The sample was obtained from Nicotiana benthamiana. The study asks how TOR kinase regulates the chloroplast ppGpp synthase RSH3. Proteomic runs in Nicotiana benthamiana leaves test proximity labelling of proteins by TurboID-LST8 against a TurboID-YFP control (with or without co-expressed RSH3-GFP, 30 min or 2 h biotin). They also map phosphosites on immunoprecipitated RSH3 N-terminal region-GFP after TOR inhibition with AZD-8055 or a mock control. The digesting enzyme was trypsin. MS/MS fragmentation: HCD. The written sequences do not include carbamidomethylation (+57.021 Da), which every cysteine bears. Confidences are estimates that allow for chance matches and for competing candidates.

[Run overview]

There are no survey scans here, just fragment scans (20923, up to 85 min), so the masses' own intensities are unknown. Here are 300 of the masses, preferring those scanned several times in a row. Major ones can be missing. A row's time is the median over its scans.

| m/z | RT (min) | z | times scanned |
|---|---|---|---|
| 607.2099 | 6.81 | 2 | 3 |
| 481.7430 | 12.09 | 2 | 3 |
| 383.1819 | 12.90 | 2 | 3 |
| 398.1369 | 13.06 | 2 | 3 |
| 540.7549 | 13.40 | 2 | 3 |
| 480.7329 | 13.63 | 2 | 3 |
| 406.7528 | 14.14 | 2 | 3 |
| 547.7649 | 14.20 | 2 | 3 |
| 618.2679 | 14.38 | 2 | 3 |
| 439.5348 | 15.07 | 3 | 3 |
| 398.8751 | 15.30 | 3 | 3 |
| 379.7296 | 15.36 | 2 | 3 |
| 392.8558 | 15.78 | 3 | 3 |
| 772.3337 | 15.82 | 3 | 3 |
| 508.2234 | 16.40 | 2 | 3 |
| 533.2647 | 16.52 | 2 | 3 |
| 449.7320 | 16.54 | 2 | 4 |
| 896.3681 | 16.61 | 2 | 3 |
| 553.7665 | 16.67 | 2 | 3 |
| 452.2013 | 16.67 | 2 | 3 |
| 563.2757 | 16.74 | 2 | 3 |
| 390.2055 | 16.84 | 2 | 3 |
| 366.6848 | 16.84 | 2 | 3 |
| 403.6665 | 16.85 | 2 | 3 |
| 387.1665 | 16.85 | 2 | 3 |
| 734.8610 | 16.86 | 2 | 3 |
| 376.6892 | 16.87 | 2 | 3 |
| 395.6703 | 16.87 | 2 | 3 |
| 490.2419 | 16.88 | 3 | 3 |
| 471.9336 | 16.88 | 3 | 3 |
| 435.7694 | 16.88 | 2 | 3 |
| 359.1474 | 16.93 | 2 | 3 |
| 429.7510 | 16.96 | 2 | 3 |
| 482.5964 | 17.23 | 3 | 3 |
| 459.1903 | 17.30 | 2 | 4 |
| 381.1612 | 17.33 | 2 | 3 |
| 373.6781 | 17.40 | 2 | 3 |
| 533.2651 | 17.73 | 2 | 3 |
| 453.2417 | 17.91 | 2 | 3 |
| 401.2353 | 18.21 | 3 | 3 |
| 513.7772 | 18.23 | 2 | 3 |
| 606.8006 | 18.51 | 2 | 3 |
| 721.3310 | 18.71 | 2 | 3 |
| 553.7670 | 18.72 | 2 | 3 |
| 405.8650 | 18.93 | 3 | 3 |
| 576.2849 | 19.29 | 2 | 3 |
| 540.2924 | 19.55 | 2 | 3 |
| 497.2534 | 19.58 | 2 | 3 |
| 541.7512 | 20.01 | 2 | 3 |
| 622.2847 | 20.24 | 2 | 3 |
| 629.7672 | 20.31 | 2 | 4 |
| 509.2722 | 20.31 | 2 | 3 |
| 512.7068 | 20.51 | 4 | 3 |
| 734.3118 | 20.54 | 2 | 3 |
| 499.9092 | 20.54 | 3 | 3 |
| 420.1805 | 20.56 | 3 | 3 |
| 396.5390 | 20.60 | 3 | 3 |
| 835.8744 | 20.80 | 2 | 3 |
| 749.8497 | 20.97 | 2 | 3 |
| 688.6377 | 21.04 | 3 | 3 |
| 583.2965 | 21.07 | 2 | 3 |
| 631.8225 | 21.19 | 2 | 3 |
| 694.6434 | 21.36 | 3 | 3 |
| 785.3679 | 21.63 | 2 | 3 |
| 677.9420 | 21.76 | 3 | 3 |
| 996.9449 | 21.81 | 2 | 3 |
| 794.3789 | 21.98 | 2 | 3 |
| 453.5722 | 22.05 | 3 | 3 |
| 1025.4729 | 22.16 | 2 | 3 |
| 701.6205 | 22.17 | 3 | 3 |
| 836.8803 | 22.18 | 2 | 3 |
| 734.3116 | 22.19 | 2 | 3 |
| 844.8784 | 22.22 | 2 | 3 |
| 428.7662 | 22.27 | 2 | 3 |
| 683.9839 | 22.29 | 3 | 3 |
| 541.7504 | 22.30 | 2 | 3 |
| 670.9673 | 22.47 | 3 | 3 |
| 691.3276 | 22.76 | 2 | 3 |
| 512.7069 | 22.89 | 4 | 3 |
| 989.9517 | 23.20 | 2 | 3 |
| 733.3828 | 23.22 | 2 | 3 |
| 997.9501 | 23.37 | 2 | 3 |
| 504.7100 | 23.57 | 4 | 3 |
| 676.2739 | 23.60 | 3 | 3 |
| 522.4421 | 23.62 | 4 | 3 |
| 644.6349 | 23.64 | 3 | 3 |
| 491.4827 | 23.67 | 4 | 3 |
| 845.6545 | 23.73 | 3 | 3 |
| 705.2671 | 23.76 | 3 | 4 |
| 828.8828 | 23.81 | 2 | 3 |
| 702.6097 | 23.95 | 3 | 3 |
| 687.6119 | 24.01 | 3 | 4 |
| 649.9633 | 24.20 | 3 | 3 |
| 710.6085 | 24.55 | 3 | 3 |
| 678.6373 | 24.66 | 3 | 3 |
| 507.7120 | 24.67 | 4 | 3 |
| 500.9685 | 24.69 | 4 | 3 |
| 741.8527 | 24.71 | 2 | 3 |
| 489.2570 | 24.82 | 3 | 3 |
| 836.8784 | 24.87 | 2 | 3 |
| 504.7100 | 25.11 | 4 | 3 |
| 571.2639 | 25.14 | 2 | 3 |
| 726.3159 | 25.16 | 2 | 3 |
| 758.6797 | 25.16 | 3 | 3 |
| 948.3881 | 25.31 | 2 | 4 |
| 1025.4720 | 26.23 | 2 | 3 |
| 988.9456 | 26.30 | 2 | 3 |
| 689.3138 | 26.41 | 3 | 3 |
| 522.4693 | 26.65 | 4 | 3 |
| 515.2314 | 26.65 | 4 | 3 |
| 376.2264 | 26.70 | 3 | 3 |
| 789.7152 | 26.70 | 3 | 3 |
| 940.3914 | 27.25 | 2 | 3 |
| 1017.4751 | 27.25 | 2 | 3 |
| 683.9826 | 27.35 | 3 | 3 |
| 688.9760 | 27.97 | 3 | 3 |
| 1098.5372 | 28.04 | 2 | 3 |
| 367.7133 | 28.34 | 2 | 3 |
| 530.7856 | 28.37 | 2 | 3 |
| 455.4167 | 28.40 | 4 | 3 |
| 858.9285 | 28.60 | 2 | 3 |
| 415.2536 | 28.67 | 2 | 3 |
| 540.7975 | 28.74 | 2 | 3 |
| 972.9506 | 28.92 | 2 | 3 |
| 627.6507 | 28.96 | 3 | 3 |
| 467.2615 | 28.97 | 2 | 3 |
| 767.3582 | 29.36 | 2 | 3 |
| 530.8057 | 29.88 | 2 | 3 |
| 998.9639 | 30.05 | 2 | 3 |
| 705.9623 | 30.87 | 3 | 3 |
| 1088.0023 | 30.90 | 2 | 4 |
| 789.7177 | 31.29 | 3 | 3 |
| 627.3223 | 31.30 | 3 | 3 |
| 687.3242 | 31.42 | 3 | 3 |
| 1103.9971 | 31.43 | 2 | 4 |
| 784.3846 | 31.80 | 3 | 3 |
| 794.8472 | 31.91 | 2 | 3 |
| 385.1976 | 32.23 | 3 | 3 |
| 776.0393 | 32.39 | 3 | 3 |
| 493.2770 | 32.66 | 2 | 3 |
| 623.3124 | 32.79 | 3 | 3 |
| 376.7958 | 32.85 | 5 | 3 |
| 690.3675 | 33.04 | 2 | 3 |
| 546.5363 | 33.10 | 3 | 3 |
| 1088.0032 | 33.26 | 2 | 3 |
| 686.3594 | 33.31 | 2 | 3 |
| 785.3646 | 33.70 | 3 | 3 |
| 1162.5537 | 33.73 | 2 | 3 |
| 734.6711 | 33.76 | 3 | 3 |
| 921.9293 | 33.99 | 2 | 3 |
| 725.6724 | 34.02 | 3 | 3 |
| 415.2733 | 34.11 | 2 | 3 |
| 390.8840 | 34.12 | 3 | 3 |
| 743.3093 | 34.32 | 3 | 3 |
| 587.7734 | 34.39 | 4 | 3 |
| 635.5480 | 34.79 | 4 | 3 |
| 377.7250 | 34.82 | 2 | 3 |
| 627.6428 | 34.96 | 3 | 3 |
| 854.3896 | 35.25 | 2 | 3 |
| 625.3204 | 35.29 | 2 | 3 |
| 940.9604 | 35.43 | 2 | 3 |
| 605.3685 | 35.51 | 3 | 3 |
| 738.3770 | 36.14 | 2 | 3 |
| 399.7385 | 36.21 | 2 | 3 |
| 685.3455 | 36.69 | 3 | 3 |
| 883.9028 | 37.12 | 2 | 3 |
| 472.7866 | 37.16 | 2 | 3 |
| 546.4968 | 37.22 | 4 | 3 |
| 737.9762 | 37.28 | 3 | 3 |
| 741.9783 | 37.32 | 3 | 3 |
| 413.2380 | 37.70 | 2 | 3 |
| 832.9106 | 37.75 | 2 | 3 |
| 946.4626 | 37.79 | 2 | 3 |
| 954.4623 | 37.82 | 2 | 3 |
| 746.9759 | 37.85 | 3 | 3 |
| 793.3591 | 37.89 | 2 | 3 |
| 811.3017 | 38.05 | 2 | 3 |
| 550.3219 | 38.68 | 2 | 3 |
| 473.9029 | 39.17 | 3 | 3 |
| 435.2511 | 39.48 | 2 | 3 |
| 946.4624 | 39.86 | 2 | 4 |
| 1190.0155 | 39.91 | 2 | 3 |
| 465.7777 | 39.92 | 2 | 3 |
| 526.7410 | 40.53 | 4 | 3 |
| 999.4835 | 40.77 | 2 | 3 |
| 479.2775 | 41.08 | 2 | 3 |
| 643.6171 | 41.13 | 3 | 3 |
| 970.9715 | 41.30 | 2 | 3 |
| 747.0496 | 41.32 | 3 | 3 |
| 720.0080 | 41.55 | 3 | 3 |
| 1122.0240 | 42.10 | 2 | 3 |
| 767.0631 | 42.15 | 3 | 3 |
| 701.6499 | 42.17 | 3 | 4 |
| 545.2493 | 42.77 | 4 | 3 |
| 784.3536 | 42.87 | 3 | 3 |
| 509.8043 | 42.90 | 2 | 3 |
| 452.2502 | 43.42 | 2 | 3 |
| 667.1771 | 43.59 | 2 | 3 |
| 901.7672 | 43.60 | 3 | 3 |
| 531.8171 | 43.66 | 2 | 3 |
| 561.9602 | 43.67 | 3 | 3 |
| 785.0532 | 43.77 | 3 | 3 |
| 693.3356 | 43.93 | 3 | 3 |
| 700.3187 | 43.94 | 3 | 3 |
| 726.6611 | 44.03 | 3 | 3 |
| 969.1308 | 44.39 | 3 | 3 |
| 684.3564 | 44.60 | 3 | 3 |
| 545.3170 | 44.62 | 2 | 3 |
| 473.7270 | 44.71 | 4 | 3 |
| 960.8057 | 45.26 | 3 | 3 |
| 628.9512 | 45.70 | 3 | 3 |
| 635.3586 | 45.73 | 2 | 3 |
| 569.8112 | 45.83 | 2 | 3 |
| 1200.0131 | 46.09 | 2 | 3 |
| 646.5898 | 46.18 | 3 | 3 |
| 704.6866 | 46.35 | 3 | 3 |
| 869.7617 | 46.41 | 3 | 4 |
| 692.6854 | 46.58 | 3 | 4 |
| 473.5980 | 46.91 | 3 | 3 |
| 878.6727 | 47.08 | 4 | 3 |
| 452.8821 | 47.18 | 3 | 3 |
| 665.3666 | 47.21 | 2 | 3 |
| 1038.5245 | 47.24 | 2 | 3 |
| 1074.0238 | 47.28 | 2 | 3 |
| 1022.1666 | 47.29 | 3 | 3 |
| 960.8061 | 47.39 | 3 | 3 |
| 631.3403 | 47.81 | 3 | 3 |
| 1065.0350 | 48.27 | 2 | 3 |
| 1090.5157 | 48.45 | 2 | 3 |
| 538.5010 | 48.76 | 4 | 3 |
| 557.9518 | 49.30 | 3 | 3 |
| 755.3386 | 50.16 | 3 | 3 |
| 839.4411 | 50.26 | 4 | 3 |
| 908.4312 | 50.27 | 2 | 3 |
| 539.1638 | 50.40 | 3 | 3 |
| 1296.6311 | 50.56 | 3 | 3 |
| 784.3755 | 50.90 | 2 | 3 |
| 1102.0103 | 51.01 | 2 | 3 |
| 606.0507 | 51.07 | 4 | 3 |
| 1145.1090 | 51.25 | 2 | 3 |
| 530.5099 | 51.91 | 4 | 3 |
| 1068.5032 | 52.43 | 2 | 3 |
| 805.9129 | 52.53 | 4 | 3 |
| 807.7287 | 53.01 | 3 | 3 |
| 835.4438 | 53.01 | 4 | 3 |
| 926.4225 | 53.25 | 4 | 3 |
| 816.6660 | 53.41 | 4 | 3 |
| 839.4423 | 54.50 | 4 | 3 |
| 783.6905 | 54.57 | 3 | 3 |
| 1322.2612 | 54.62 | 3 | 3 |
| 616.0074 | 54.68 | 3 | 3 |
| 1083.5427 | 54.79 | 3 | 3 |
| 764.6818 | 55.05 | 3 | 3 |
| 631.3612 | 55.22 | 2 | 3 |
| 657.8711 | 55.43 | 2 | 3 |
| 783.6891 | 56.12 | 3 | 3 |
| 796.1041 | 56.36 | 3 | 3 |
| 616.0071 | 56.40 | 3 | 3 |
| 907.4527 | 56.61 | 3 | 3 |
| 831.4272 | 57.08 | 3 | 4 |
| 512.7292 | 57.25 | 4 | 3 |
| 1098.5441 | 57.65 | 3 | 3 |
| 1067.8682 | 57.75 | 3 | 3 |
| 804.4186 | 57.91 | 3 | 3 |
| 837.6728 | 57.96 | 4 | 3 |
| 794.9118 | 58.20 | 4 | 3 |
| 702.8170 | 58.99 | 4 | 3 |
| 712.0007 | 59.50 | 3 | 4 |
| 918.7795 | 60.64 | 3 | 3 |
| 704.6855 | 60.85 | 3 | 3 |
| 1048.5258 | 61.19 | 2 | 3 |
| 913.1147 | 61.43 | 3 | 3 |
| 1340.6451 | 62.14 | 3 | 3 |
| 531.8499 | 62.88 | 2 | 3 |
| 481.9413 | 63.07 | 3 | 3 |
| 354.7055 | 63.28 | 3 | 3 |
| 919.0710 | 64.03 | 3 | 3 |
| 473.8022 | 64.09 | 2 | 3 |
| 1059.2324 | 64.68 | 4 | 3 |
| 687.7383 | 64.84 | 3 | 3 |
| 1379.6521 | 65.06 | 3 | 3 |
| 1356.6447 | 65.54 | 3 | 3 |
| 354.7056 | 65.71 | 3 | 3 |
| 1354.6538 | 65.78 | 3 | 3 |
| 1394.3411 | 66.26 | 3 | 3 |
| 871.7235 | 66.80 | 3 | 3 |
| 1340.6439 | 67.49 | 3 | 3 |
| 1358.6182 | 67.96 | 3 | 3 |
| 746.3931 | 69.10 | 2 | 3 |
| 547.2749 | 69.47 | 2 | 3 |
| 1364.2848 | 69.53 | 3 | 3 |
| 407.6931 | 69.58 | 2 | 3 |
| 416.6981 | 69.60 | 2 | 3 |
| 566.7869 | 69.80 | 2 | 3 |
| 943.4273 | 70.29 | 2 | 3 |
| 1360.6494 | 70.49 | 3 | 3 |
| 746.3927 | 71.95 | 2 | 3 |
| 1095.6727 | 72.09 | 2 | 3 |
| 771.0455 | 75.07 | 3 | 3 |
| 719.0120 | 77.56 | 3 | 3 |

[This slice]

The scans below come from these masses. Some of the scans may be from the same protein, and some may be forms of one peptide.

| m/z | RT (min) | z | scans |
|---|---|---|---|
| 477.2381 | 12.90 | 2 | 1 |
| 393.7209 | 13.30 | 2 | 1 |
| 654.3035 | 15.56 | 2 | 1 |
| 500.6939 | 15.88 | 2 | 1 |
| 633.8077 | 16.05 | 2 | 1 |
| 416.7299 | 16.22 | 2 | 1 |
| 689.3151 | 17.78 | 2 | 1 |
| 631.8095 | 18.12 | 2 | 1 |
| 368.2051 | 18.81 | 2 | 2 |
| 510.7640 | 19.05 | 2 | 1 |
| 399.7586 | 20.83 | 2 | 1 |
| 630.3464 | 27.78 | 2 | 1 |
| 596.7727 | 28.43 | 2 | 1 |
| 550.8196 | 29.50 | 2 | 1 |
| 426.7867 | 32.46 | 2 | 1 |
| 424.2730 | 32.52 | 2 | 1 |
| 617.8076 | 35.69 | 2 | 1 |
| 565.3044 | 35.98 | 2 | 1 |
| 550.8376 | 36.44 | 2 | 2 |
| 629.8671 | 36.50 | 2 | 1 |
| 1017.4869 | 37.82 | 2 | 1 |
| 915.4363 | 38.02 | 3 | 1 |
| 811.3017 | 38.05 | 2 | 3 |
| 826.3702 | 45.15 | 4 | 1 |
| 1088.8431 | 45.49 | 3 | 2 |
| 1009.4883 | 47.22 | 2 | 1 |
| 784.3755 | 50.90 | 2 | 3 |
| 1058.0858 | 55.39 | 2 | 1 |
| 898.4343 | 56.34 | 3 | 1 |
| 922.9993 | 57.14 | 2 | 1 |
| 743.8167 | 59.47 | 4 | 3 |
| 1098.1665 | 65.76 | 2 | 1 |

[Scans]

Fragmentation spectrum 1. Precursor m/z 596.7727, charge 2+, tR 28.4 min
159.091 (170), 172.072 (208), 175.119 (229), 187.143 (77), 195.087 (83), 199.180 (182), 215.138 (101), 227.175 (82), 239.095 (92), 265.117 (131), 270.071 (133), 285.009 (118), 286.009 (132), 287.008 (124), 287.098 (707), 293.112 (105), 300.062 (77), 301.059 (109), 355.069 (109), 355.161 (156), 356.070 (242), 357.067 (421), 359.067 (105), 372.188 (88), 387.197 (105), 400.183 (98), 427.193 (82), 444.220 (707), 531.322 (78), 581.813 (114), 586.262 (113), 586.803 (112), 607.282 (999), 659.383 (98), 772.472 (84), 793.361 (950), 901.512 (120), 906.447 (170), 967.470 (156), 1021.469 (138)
Fragment annotation: 159.09 imm. W, 172.07 b(2), 175.12 y(1), 270.07 b(3)-NH3, 287.10 b(3), 372.19 a(4), 387.20 y(3), 400.18 b(4), 427.19 y(4)-NH3, 444.22 y(4), 586.26 b(5), 607.28 y(5), 793.36 y(6), 906.45 y(7), 1021.47 y(8)
Likeliest peptide: GNDLWYGPDR (99%)

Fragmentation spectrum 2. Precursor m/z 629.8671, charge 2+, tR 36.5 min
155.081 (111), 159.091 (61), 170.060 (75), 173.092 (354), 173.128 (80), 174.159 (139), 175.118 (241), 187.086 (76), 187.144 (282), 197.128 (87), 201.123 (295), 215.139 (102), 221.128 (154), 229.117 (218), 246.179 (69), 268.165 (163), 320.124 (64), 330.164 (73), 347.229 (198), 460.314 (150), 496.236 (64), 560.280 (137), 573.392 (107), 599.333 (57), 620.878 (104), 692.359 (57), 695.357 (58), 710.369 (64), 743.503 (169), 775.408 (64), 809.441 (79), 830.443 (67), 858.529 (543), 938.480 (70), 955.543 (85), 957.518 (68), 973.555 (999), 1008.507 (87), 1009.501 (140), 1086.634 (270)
Fragment annotation: 155.08 b(2)-H2O, 173.09 b(2), 173.13 int TV-CO, 187.14 int TL-CO, 197.13 int TL-H2O, 201.12 int TV, 215.14 int TL, 229.12 int LD, 246.18 y(2), 268.17 b(3)-H2O, 330.16 int TLD, 347.23 y(3), 460.31 y(4), 573.39 y(5), 743.50 y(7), 858.53 y(8), 955.54 y(9)-H2O, 973.56 y(9), 1086.63 y(10)
Likeliest peptide: ATLDN[Deamidated]GLLLTVK (99%)

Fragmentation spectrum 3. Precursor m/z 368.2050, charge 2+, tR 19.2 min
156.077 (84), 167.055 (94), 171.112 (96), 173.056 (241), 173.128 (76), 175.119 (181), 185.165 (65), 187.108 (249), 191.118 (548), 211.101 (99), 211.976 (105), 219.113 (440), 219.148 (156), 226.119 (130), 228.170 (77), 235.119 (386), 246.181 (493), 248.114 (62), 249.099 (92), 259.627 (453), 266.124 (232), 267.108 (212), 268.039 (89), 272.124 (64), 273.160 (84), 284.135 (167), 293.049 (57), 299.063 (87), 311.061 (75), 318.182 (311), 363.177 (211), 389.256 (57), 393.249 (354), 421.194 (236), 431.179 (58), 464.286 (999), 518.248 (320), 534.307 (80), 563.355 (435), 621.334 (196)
Fragment annotation: 173.06 b(2), 228.17 y(2)-H2O, 246.18 y(2), 272.12 b(3), 318.18 int VAF, 393.25 y(3), 464.29 y(4), 563.36 y(5)
Likeliest peptide: GDVAFVK (60%)

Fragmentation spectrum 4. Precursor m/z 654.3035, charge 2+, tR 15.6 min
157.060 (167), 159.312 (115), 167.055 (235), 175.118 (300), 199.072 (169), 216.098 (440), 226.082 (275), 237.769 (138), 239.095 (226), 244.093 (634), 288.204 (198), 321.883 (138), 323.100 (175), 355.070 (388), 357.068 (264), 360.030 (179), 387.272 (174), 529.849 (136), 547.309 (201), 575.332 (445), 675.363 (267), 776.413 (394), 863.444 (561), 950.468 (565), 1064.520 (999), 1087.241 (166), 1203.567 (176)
Fragment annotation: 175.12 y(1), 216.10 a(2), 226.08 b(2)-H2O, 244.09 b(2), 288.20 y(2), 387.27 y(3), 547.31 y(4), 675.36 y(5), 776.41 y(6), 863.44 y(7), 950.47 y(8), 1064.52 y(9)
Likeliest peptide: NENSSTQCVLR (99%)

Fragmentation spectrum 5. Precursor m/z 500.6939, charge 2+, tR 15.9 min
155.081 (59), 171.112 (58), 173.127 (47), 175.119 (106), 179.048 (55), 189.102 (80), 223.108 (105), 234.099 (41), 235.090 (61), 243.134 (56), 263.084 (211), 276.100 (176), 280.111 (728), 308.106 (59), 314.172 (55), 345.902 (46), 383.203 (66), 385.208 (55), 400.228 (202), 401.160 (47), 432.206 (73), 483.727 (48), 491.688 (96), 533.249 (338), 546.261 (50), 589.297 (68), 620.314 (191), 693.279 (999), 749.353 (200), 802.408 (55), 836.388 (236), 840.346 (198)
Fragment annotation: 179.05 y(1), 276.10 y(2), 280.11 a(2), 308.11 b(2), 432.21 y(3), 491.69 parent-H2O 2+, 533.25 y(4), 693.28 y(5), 840.35 y(6)
Likeliest peptide: CFCTRPC (99%)

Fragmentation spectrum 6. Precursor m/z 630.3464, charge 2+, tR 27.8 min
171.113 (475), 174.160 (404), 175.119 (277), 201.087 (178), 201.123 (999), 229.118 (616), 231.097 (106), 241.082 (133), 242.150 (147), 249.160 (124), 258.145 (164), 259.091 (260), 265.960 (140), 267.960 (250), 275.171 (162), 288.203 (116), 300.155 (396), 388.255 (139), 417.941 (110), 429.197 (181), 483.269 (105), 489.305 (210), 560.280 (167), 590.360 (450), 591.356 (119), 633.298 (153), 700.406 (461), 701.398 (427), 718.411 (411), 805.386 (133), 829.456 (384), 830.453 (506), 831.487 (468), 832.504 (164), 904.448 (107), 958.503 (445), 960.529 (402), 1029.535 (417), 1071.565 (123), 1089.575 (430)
Fragment annotation: 171.11 b(2), 258.15 y(2)-NH3, 275.17 y(2), 300.16 b(3), 388.26 y(3), 429.20 b(4), 489.31 y(4), 590.36 y(5), 700.41 y(6)-H2O, 718.41 y(6), 831.49 y(7), 960.53 y(8), 1071.57 y(9)-H2O, 1089.58 y(9)
Likeliest peptide: GIEELQTTLQK (99%)

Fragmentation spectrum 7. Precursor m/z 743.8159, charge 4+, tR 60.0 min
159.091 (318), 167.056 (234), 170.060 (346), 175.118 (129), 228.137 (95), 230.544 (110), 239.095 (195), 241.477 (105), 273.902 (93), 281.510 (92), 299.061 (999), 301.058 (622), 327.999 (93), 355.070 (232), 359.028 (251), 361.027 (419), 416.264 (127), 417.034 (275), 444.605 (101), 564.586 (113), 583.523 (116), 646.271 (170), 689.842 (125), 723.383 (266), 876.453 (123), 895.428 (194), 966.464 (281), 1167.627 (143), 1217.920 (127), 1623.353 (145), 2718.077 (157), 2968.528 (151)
Fragment annotation: -
Likeliest peptide: no confident match

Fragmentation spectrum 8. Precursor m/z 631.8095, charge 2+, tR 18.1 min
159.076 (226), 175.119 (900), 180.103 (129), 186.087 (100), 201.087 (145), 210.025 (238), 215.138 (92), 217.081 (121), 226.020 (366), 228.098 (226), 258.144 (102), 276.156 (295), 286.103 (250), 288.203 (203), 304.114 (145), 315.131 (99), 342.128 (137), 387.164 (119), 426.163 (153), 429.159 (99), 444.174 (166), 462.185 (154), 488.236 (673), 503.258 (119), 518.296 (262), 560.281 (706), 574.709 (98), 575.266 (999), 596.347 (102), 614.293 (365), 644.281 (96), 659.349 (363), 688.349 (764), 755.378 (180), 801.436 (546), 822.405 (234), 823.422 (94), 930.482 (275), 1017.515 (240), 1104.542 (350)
Fragment annotation: 159.08 b(2), 217.08 int SE, 228.10 b(3)-H2O, 258.14 y(2)-H2O, 276.16 y(2), 286.10 int SSE-H2O, 304.11 int SSE, 315.13 b(4)-H2O, 342.13 int PDE, 429.16 int SPDE, 444.17 b(5)-H2O, 462.19 b(5), 488.24 y(4), 575.27 b(6), 688.35 b(7), 801.44 y(7), 930.48 y(8), 1017.52 y(9), 1104.54 y(10)
Likeliest peptide: ASSSEIISPDEK (99%)

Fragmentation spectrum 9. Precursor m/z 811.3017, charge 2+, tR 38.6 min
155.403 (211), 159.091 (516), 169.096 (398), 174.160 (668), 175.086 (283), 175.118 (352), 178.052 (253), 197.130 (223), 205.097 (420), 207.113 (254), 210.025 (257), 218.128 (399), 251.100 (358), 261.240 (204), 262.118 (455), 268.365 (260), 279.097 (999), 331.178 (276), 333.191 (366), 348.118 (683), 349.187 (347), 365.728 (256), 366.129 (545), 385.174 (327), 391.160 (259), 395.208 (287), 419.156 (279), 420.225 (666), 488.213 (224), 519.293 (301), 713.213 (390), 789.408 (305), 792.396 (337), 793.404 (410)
Fragment annotation: -
Likeliest peptide: not identified

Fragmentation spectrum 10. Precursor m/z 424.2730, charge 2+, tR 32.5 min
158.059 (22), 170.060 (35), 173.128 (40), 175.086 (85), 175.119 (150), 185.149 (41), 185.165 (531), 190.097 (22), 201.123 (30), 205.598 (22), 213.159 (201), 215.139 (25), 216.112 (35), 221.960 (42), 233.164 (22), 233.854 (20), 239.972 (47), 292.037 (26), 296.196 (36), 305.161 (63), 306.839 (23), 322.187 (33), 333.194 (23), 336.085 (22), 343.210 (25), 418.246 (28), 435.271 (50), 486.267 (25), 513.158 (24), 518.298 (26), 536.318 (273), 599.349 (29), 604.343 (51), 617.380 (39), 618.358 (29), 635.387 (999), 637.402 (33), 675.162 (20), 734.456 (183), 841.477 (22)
Fragment annotation: 173.13 int VT-CO, 175.12 y(1), 185.17 a(2), 201.12 int VT, 213.16 b(2), 215.14 int TI, 305.16 y(2)-NH3, 322.19 y(2), 418.25 y(3)-NH3, 435.27 y(3), 536.32 y(4), 617.38 y(5)-H2O, 618.36 y(5)-NH3, 635.39 y(5), 734.46 y(6)
Likeliest peptide: IVVTIFR (99%)

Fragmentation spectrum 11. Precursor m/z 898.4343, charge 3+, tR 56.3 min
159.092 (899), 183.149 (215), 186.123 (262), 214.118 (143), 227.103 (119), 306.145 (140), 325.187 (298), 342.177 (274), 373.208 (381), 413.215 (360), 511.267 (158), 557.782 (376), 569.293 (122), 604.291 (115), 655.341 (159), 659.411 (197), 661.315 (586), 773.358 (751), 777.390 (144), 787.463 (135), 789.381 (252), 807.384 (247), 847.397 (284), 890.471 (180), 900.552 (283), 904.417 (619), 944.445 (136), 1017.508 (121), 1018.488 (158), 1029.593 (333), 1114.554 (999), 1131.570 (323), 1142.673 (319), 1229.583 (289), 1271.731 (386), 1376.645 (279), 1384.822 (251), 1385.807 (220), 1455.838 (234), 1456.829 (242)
Fragment annotation: 159.09 imm. W, 227.10 int PE, 325.19 int PGGL, 373.21 b(4), 511.27 int PGGLW, 557.78 y(11) 2+, 569.29 b(6)-H2O, 604.29 y(6), 661.32 y(7), 773.36 y(14)-NH3 2+, 789.38 b(8)-H2O, 807.38 b(8), 847.40 y(8), 904.42 y(9), 1017.51 y(10), 1018.49 b(11), 1114.55 y(11), 1131.57 b(12), 1229.58 y(12), 1376.65 y(13)
Likeliest peptide: LTGTDVGYPGGLWFDPLGWGSGSPEK (90%)
Apparently also in the isolation window: NVQALEIELQSQLALK/2 at m/z 899.01, with 214.12 b(2), 342.18 b(3), 413.22 b(4), 655.34 b(6), 659.41 y(6), 787.46 y(7), 900.55 y(8), 1029.59 y(9), 1142.67 y(10), 1455.84 y(13)

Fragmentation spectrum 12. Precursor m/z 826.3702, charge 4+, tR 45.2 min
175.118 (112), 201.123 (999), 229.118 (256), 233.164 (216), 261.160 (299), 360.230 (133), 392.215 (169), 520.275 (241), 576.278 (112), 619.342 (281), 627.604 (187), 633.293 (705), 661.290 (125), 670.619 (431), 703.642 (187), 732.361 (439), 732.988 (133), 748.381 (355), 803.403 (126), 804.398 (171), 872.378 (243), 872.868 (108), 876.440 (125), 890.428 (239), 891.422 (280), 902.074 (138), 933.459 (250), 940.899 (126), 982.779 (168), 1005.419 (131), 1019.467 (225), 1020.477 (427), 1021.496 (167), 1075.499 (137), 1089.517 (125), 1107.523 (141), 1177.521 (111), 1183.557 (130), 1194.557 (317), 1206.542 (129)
Fragment annotation: 201.12 a(2), 229.12 b(2), 392.22 y(4), 520.28 y(5), 619.34 y(6), 748.38 y(7), 876.44 y(8), 933.46 y(9), 940.90 b(15) 2+, 1005.42 b(16) 2+, 1089.52 y(11)-H2O, 1107.52 y(11), 1177.52 y(12)-NH3, 1194.56 y(12)
Likeliest peptide: DIENQYETQITQIEHEVSSSGQEVQSSAK + a calcium ion in place of two protons (+37.947 Da) (site open) (40%)

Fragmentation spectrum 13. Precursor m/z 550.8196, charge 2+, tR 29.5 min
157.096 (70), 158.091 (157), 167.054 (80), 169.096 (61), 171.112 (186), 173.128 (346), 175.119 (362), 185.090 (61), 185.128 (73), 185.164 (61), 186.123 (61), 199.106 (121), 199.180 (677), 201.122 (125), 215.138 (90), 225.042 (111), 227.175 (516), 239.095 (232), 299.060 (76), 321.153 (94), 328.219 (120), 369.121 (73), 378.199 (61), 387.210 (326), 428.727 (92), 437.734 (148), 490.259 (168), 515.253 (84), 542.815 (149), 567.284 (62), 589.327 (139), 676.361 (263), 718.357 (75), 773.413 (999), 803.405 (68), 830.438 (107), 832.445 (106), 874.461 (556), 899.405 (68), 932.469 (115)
Fragment annotation: 157.10 int PS-CO, 158.09 y(1)-NH3, 171.11 int TP-CO, 173.13 int LS-CO, 175.12 y(1), 185.09 int PS, 199.11 int TP, 199.18 a(2), 201.12 int LS, 215.14 int IT, 227.18 b(2), 328.22 b(3), 387.21 y(7) 2+, 428.73 y(8)-H2O 2+, 437.73 y(8) 2+, 490.26 y(4), 589.33 y(5), 676.36 y(6), 773.41 y(7), 874.46 y(8)
Likeliest peptide: LITPSVLSDR (99%)

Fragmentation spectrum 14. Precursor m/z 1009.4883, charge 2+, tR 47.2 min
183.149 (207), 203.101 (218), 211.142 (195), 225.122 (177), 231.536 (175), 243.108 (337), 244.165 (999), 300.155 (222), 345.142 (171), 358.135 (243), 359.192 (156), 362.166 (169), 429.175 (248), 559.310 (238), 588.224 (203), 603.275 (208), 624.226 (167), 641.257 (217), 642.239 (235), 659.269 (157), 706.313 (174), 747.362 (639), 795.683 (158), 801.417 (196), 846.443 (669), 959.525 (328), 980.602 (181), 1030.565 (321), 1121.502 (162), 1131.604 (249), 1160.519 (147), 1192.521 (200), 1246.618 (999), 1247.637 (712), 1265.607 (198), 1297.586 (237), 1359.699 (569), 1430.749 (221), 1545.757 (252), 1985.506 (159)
Fragment annotation: 203.10 a(2), 243.11 int NQ, 244.17 y(2), 300.16 int DAI, 345.14 b(3), 358.14 int NQD, 359.19 y(3), 429.18 int NQDA, 559.31 y(5), 588.22 b(5), 641.26 b(6)-H2O, 642.24 b(6)-NH3, 659.27 b(6), 747.36 y(7), 846.44 y(8), 959.53 y(9), 1030.57 y(10), 1131.60 y(11), 1246.62 y(12), 1359.70 y(13), 1430.75 y(14), 1545.76 y(15)
Likeliest peptide: TENQDAIDTAIVGMLSDPK (99%)

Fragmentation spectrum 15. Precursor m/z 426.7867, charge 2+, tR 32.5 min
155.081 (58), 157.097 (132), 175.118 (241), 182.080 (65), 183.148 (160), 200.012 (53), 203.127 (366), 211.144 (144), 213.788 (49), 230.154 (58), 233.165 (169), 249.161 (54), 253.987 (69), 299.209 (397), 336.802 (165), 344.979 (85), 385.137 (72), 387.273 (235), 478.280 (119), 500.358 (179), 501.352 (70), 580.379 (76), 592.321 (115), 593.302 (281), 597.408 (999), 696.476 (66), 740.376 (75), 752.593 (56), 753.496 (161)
Fragment annotation: 157.10 b(2), 175.12 y(1), 183.15 int PL-CO, 211.14 int PL, 299.21 y(5) 2+, 387.27 y(3), 500.36 y(4), 580.38 y(5)-NH3, 597.41 y(5), 696.48 y(6), 753.50 y(7)
Likeliest peptide: VGVPLLVR (99%)

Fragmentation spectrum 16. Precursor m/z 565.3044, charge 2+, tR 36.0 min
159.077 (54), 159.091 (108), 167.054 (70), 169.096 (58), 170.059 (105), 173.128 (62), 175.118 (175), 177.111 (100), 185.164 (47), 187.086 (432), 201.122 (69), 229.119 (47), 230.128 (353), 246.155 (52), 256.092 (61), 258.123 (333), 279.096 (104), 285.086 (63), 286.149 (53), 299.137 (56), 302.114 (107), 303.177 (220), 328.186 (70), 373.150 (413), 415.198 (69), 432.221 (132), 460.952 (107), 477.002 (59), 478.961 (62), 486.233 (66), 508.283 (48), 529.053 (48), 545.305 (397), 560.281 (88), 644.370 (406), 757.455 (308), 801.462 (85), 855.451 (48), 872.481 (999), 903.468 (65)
Fragment annotation: 159.09 imm. W, 175.12 y(1), 201.12 int DL-CO, 229.12 int DL, 230.13 a(2), 258.12 b(2), 286.15 y(2)-NH3, 302.11 int WD, 303.18 y(2), 328.19 int DLV, 373.15 b(3), 415.20 int WDL, 432.22 y(3), 486.23 b(4), 545.31 y(4), 644.37 y(5), 757.46 y(6), 855.45 y(7)-NH3, 872.48 y(7)
Likeliest peptide: AWDLVIEQR (50%); else AWDLVLEQR (50%)
The sequence fits with Ile and with Leu.

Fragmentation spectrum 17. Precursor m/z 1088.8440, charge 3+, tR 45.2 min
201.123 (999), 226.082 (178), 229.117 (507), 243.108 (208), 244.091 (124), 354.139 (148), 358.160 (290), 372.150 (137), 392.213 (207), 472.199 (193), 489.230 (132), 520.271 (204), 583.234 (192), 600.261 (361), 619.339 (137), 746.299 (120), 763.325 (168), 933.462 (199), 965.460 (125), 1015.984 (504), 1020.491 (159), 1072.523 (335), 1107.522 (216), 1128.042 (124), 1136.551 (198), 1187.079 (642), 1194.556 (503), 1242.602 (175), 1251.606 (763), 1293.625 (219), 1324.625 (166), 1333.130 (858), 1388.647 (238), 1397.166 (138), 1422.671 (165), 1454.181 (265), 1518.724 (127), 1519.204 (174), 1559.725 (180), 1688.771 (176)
Fragment annotation: 201.12 a(2), 226.08 int EN-H2O, 229.12 b(2), 243.11 int NQ, 244.09 int EN, 354.14 int ENQ-H2O, 358.16 b(3), 372.15 int ENQ, 392.21 y(4), 472.20 b(4), 520.27 y(5), 583.23 b(5)-NH3, 600.26 b(5), 619.34 y(6), 746.30 b(6)-NH3, 763.33 b(6), 933.46 y(9), 965.46 y(18) 2+, 1015.98 y(19) 2+, 1020.49 y(10), 1072.52 y(20) 2+, 1107.52 y(11), 1128.04 y(21)-NH3 2+, 1136.55 y(21) 2+, 1187.08 y(22) 2+, 1194.56 y(12), 1242.60 y(23)-H2O 2+, 1251.61 y(23) 2+, 1293.63 y(13), 1324.63 y(24)-NH3 2+, 1333.13 y(24) 2+, 1388.65 y(25)-NH3 2+, 1397.17 y(25) 2+, 1422.67 y(14), 1454.18 y(26) 2+, 1559.73 y(15), 1688.77 y(16)
Likeliest peptide: DIENQYETQITQIEHEVSSSGQEVQSSAK (99%)

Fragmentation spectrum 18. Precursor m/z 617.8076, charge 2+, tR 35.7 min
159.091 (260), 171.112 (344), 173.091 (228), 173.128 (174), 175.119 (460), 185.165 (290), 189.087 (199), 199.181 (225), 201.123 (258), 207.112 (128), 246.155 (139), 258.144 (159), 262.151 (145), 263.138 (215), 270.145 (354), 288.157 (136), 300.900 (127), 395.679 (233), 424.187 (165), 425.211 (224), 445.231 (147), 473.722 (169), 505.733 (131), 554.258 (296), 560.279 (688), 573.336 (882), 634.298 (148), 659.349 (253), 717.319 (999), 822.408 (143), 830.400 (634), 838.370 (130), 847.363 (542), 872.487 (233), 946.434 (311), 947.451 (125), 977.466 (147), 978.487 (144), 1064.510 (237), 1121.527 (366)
Fragment annotation: 171.11 b(2), 175.12 y(1), 258.14 b(3), 262.15 y(2), 425.21 y(3), 554.26 y(4), 717.32 y(5), 830.40 y(6), 977.47 y(7), 1064.51 y(8), 1121.53 y(9)
Likeliest peptide: LGSFLYEYSR (99%)

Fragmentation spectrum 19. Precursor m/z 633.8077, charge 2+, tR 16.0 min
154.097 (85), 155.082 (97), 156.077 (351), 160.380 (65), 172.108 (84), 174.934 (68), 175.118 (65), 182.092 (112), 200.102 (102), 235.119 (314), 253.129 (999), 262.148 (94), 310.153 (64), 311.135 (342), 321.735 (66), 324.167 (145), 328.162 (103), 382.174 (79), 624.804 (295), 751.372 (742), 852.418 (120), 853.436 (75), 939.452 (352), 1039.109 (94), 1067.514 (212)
Fragment annotation: 172.11 a(2), 175.12 y(1), 182.09 b(2)-H2O, 200.10 b(2), 262.15 y(2), 310.15 b(3)-H2O, 311.14 b(3)-NH3, 328.16 b(3), 624.80 parent-H2O 2+, 751.37 y(7), 852.42 y(8), 939.45 y(9), 1067.51 y(10)
Likeliest peptide: QAQSTPSAFSSR (99%)

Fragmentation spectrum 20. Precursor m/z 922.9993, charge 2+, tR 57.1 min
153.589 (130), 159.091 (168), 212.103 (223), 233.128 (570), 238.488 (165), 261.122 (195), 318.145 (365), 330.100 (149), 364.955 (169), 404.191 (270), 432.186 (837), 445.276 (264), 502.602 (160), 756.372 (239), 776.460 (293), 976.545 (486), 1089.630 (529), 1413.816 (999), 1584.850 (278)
Fragment annotation: 212.10 int NP, 233.13 a(2), 261.12 b(2), 318.15 b(3), 404.19 a(4), 432.19 b(4), 445.28 y(4), 756.37 b(7), 776.46 y(7), 976.55 y(9), 1089.63 y(10), 1413.82 y(13), 1584.85 y(15)
Likeliest peptide: PYGNPNILAEFIAGQLK (90%)

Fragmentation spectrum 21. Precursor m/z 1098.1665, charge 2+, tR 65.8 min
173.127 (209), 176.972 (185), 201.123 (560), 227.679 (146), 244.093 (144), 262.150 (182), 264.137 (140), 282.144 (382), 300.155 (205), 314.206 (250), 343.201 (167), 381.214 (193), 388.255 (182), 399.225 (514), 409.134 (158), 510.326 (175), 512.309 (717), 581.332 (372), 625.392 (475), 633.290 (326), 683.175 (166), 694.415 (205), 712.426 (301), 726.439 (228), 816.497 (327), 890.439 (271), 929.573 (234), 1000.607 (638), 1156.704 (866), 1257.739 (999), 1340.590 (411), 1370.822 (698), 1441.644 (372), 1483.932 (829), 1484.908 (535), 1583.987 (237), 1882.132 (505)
Fragment annotation: 173.13 a(2), 201.12 b(2), 282.14 int PTT-H2O, 300.16 int PTT, 314.21 b(3), 388.26 y(4), 399.23 int PTTV, 512.31 b(5), 625.39 int PTTVLI, 694.42 b(7)-H2O, 712.43 b(7), 816.50 y(8), 929.57 y(9), 1000.61 y(10), 1156.70 y(12), 1257.74 y(13), 1370.82 y(14), 1483.93 y(15), 1882.13 y(19)
Likeliest peptide: SLIPTTVLITGVAILESVGIAK (99%)

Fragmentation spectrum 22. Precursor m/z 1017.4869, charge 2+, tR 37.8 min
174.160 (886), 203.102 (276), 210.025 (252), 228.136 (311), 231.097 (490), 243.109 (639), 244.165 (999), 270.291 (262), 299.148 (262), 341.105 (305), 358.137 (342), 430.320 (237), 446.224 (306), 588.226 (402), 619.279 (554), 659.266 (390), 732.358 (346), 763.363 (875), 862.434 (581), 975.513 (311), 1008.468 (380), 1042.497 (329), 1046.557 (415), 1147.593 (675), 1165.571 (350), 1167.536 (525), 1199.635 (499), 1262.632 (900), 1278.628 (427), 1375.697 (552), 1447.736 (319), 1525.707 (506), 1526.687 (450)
Compared with scan 14, this peptide measures about 16.00 Da heavier. The peaks in common include scan 14's b(5), b(6) and y(2). Shifted by that mass: that scan's y(7) to 763.36, y(8) to 862.43, y(9) to 975.51, y(10) to 1046.56, y(11) to 1147.59.
Fragment annotation: 203.10 a(2), 231.10 b(2), 243.11 int NQ, 244.17 y(2), 358.14 int NQD, 446.22 y(4), 588.23 b(5), 659.27 b(6), 763.36 y(7), 862.43 y(8), 975.51 y(9), 1008.47 parent-H2O 2+, 1046.56 y(10), 1147.59 y(11), 1262.63 y(12), 1375.70 y(13)
Likeliest peptide: TENQDAIDTAIVGM[Oxidation]LSDPK (99%)

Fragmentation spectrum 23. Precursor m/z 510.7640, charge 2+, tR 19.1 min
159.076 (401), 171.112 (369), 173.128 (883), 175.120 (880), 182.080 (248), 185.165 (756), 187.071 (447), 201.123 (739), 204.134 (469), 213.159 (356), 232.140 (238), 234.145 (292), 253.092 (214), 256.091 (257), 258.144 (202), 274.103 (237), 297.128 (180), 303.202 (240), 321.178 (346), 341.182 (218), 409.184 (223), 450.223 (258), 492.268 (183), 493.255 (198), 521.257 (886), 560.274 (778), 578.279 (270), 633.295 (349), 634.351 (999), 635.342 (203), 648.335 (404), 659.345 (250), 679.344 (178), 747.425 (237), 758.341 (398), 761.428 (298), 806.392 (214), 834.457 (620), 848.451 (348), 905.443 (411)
Fragment annotation: 159.08 a(2), 187.07 b(2), 234.15 y(2), 256.09 b(3)-H2O, 274.10 b(3), 321.18 y(3), 450.22 y(4), 521.26 y(5), 747.43 y(7), 834.46 y(8)
Likeliest peptide: GESLLAESSK (99%)

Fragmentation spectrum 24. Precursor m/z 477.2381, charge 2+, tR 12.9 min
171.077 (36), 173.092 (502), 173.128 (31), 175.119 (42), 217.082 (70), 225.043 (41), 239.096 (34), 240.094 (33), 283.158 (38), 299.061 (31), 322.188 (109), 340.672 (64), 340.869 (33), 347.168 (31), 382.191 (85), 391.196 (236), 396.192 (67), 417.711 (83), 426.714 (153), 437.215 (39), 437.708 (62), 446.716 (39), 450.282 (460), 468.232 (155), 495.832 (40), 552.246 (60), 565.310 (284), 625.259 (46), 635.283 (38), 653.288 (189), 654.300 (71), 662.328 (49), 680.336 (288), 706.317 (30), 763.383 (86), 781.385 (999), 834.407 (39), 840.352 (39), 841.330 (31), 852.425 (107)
Fragment annotation: 173.09 b(2), 217.08 int TD, 283.16 y(4) 2+, 340.67 y(5) 2+, 382.19 y(6)-H2O 2+, 391.20 y(6) 2+, 417.71 y(7)-H2O 2+, 426.71 y(7) 2+, 450.28 y(3), 468.23 parent-H2O 2+, 565.31 y(4), 662.33 y(5)-H2O, 680.34 y(5), 781.39 y(6), 834.41 y(7)-H2O, 852.43 y(7)
Likeliest peptide: TATDDFRK (99%)

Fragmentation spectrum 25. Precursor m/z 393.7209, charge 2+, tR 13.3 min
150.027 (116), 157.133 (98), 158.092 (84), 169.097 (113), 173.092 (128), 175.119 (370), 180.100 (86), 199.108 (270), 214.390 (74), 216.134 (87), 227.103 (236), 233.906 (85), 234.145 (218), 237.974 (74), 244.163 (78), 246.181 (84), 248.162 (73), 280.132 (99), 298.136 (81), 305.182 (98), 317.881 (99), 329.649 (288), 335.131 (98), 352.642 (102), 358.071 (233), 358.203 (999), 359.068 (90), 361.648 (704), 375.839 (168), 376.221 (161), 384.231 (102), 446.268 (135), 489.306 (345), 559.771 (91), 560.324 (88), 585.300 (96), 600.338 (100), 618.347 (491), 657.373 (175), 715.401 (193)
Fragment annotation: 169.10 b(2), 180.10 y(4)-NH3 2+, 199.11 int PE-CO, 216.13 y(2)-H2O, 227.10 int PE, 234.15 y(2), 280.13 b(3)-H2O, 305.18 y(3), 358.20 y(7) 2+, 376.22 y(4), 489.31 y(5), 600.34 y(6)-H2O, 618.35 y(6), 715.40 y(7)
Likeliest peptide: APELAASK (99%)

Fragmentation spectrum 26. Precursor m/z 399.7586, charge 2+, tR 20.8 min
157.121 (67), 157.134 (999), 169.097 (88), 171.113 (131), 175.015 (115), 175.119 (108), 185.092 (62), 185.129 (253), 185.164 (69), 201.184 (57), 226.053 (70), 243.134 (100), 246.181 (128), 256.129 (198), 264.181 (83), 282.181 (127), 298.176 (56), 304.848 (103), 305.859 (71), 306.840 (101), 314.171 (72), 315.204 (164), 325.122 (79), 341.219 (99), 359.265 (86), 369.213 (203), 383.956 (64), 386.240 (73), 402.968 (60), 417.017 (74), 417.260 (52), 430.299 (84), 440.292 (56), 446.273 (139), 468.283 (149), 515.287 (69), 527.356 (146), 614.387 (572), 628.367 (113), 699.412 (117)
Fragment annotation: 157.13 a(2), 169.10 int PA, 185.09 int SP, 185.13 b(2), 246.18 y(2), 256.13 int SPA, 264.18 y(5) 2+, 282.18 int PAL, 298.18 int ISP, 341.22 a(4), 359.27 y(3), 369.21 b(4), 430.30 y(4), 527.36 y(5), 614.39 y(6)
Likeliest peptide: AISPALVK (80%)

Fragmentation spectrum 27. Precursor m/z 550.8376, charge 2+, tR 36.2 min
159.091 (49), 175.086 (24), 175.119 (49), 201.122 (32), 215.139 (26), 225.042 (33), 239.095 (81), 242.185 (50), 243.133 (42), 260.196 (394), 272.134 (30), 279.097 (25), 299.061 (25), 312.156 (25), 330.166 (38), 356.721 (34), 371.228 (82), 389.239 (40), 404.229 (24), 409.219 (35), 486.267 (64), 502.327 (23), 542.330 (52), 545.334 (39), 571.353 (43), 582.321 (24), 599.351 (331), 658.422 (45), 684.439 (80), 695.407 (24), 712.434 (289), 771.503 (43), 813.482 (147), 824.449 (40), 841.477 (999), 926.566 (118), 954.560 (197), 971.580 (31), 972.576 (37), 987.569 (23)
Fragment annotation: 201.12 b(2), 215.14 int EI-CO, 242.19 y(2)-H2O, 243.13 int EI, 260.20 y(2), 312.16 b(3)-H2O, 330.17 b(3), 356.72 b(6) 2+, 371.23 y(3)-H2O, 389.24 y(3), 545.33 y(4), 658.42 y(5), 684.44 a(6), 695.41 b(6)-NH3, 712.43 b(6), 771.50 y(6), 813.48 a(7), 824.45 b(7)-NH3, 841.48 b(7), 926.57 a(8), 954.56 b(8)
Likeliest peptide: LSEIIREIK (65%); else LSRELELLK (30%)
The fragments do not clearly separate these candidates.

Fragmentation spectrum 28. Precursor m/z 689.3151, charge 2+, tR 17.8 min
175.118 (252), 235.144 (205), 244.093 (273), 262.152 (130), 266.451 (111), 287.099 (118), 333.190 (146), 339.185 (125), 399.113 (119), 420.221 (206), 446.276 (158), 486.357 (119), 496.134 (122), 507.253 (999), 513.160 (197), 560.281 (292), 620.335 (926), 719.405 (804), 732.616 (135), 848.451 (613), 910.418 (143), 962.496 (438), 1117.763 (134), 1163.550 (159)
Fragment annotation: 175.12 y(1), 244.09 int NE, 262.15 y(2), 287.10 b(3), 333.19 y(3), 399.11 b(4)-NH3, 420.22 y(4), 507.25 y(5), 513.16 b(5)-NH3, 620.34 y(6), 719.41 y(7), 848.45 y(8), 962.50 y(9)
Likeliest peptide: GDNENEVISSASR (99%)

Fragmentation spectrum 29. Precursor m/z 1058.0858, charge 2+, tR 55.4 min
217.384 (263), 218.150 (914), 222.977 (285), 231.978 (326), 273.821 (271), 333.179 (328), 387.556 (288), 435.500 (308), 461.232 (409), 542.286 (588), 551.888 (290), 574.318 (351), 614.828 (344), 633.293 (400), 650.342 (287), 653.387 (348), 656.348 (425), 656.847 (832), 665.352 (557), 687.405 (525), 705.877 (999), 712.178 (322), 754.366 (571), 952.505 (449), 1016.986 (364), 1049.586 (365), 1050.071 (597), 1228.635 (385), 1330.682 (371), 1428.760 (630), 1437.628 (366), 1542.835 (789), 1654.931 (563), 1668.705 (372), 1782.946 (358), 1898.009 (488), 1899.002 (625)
Fragment annotation: 218.15 y(2), 333.18 y(3), 461.23 y(4), 542.29 b(4), 574.32 y(5), 614.83 b(10) 2+, 656.35 b(11)-H2O 2+, 656.85 b(11)-NH3 2+, 665.35 b(11) 2+, 687.41 y(6), 705.88 b(12)-H2O 2+, 754.37 b(6), 952.51 b(8), 1049.59 parent-NH3 2+, 1228.64 b(10), 1428.76 b(12), 1654.93 b(14), 1898.01 b(16), 1899.00 b(16) 13C
Likeliest peptide: WAQRPDVVYLTVLLQDAK (75%)

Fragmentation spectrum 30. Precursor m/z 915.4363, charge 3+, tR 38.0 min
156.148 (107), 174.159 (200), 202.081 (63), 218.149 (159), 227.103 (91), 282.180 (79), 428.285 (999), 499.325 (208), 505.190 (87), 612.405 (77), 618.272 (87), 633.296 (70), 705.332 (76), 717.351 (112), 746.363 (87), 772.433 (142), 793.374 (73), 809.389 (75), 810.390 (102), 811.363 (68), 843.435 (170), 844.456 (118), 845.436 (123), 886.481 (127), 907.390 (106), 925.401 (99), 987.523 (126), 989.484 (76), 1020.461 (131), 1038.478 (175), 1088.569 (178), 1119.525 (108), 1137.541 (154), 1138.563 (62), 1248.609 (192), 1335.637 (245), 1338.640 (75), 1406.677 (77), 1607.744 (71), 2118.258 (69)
Fragment annotation: 202.08 int SN, 218.15 y(2), 227.10 int PE, 282.18 int LAP, 428.29 y(4), 499.33 y(5), 505.19 int PEYD, 612.41 y(6), 618.27 int PEYDI, 705.33 b(12) 2+, 772.43 y(7), 886.48 y(8), 907.39 b(7)-H2O, 925.40 b(7), 987.52 y(9), 1020.46 b(8)-H2O, 1038.48 b(8), 1088.57 y(10), 1119.53 b(9)-H2O, 1137.54 b(9), 1248.61 y(11), 1335.64 y(12), 1338.64 b(11), 1406.68 y(13), 1607.74 y(15)
Likeliest peptide: EYKPEYDIVSNASCTTNCLAPLAK (99%)

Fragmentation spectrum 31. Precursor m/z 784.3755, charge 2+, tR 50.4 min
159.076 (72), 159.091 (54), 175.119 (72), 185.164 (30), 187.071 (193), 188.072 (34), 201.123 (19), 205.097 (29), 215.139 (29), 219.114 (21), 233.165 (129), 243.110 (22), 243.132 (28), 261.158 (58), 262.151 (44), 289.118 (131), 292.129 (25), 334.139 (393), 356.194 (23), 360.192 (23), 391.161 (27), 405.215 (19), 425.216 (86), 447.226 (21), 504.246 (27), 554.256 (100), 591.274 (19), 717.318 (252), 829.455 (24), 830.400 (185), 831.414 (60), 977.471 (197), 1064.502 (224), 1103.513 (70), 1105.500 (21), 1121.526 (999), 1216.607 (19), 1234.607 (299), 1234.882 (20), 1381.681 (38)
Compared with scan 18, this peptide measures about 333.14 Da heavier. Recurring here: scan 18's y(2), y(3), y(4), y(5), y(6), y(7), y(8) and y(9). Shifted by that mass: that scan's b(2) to 504.25 (b(5) here), b(3) to 591.27 (b(6) here).
Fragment annotation: 159.08 a(2), 175.12 y(1), 187.07 b(2), 219.11 int AF, 233.17 int FL-CO, 261.16 int FL, 262.15 y(2), 292.13 int GSF, 334.14 b(3), 405.22 int FLGS, 425.22 y(3), 447.23 b(4), 504.25 b(5), 554.26 y(4), 591.27 b(6), 717.32 y(5), 830.40 y(6), 977.47 y(7), 1064.50 y(8), 1103.51 y(9)-H2O, 1121.53 y(9), 1216.61 y(10)-H2O, 1234.61 y(10), 1381.68 y(11)
Likeliest peptide: DAFLGSFLYEYSR (99%)

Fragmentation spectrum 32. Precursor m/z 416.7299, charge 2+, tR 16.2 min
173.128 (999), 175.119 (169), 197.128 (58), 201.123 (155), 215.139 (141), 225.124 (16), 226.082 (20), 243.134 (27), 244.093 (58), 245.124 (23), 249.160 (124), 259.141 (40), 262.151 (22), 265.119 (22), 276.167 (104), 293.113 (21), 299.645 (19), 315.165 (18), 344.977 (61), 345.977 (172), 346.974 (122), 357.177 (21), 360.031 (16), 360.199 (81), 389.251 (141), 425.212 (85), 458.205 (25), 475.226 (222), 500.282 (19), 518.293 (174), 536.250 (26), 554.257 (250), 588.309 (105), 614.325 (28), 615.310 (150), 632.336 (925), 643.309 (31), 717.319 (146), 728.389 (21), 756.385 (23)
Fragment annotation: 173.13 a(2), 175.12 y(1), 197.13 int IT-H2O, 201.12 b(2), 215.14 int IT, 225.12 int EI-H2O, 226.08 int NE-H2O, 243.13 int EI, 244.09 int NE, 259.14 y(2)-NH3, 276.17 y(2), 315.17 b(3), 357.18 int LNE, 389.25 y(3), 500.28 y(4)-H2O, 518.29 y(4), 614.33 y(5)-H2O, 615.31 y(5)-NH3, 632.34 y(5), 728.39 y(6)-NH3
Likeliest peptide: SLNEITR (99%)

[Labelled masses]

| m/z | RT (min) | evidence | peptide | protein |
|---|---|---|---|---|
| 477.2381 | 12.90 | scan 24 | TATDDFRK | Plasma membrane ATPase (A0A1U7Y217) |
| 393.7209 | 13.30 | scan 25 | APELAASK | Probable LRR receptor-like serine/threonine-protein kinase At4g20940 isoform X1 (A0A1U7YQU7) |
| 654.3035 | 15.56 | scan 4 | NENSSTQCVLR | Probable cyclic nucleotide-gated ion channel 17 (A0A1S3YBK4) |
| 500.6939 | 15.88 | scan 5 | CFCTRPC | Defensin-like protein 2 (A0A172WC23) |
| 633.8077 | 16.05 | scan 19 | QAQSTPSAFSSR | Probable LRR receptor-like serine/threonine-protein kinase At4g20940 isoform X1 (A0A1U7YQU7) |
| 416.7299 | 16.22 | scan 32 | SLNEITR | (S)-2-hydroxy-acid oxidase (A0A1U7YAR6) |
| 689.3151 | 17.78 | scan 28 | GDNENEVISSASR | Probable WRKY transcription factor 26 isoform X1 (A0A1U7Y0Z9) |
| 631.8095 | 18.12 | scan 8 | ASSSEIISPDEK | Probable LRR receptor-like serine/threonine-protein kinase At4g20940 isoform X1 (A0A1U7YQU7) |
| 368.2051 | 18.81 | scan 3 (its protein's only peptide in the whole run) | GDVAFVK (uncertain) | TF of Bos taurus, a contaminant, if the peptide is right (rests on one peptide) |
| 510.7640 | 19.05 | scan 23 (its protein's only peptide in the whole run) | GESLLAESSK | Uncharacterized abhydrolase domain-containing protein DDB_G0269086-like (A0A1U7YW82) (rests on one peptide) |
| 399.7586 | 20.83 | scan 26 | AISPALVK (uncertain) | Elongation factor Ts, mitochondrial (A0A1U7Y8T5), if the peptide is right |
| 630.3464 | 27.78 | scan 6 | GIEELQTTLQK | rps3 |
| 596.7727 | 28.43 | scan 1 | GNDLWYGPDR | Chlorophyll a-b binding protein, chloroplastic (A0A1U7XZL5) |
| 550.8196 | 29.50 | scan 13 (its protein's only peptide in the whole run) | LITPSVLSDR | 40S ribosomal protein S25 (A0A1U7UZX1) (rests on one peptide) |
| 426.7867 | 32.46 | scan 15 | VGVPLLVR | S-formylglutathione hydrolase (A0A1U7VVK9) |
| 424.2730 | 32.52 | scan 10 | IVVTIFR | Probable cyclic nucleotide-gated ion channel 17 (A0A1S3YBK4) |
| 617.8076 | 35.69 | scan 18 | LGSFLYEYSR | ALB of Bos taurus, a contaminant |
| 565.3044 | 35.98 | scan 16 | AWDLVIEQR (I or L uncertain) | Plasma membrane ATPase (A0A1U7Y217) |
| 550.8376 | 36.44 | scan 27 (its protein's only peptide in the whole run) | LSEIIREIK (uncertain) | Late blight resistance protein homolog R1B-17 (A0AC58STX0), if the peptide is right (rests on one peptide) |
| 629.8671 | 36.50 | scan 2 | ATLDN[Deamidated]GLLLTVK | Probable LRR receptor-like serine/threonine-protein kinase At4g20940 isoform X1 (A0A1U7YQU7) |
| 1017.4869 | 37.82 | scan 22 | TENQDAIDTAIVGM[Oxidation]LSDPK | Plasma membrane ATPase (A0A1U7Y217) |
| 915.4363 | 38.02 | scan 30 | EYKPEYDIVSNASCTTNCLAPLAK | GAPC |
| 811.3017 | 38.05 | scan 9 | not assigned | - |
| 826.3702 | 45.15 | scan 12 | DIENQYETQITQIEHEVSSSGQEVQSSAK with a calcium ion in place of two protons (+37.947 Da); the site is not settled (only a guess) | KRT9 of Homo sapiens (or a close relative), a contaminant, if the peptide is right |
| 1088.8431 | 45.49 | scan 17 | DIENQYETQITQIEHEVSSSGQEVQSSAK | KRT9 of Homo sapiens (or a close relative), a contaminant |
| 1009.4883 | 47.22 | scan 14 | TENQDAIDTAIVGMLSDPK | Plasma membrane ATPase (A0A1U7Y217) |
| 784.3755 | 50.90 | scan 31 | DAFLGSFLYEYSR | ALB of Bos taurus, a contaminant |
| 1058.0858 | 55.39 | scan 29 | WAQRPDVVYLTVLLQDAK (uncertain) | - |
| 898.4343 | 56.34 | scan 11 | LTGTDVGYPGGLWFDPLGWGSGSPEK | Chlorophyll a-b binding protein, chloroplastic (A0A1U7W986) |
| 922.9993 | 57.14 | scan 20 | PYGNPNILAEFIAGQLK | rps3 |
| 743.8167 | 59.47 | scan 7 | not assigned | - |
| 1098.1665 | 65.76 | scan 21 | SLIPTTVLITGVAILESVGIAK | Sulfate transporter 4.1, chloroplastic-like (A0A1U7WMG2) |

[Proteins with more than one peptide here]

- Scans 2, 8, 19 and 25: 4 peptides of Probable LRR receptor-like serine/threonine-protein kinase At4g20940 isoform X1 (LOC104247322, A0A1U7YQU7, Nicotiana sylvestris). These scans cover residues 677-688, 707-718, 796-807 and 951-958 of its 1061 residues.
- Scans 4 and 10: 2 peptides of Probable cyclic nucleotide-gated ion channel 17 (LOC107774574, A0A1S3YBK4, Nicotiana tabacum). These scans cover residues 128-134 and 289-299 of its 724 residues.
- Scans 6 and 20: 2 peptides of Small ribosomal subunit protein uS3c (rps3, Q3C1L6, Nicotiana sylvestris). These scans cover residues 91-101 and 120-136 of its 218 residues.
- Scans 14, 16, 22 and 24: 3 peptides of Plasma membrane ATPase (LOC104240200, A0A1U7Y217, Nicotiana sylvestris). These scans cover residues 372-390, 753-760 and 857-865 of its 956 residues.
- Scans 18 and 31: 2 peptides of Albumin (ALB, P02769, Bos taurus), a common contaminant. These scans cover residues 347-359 of its 607 residues.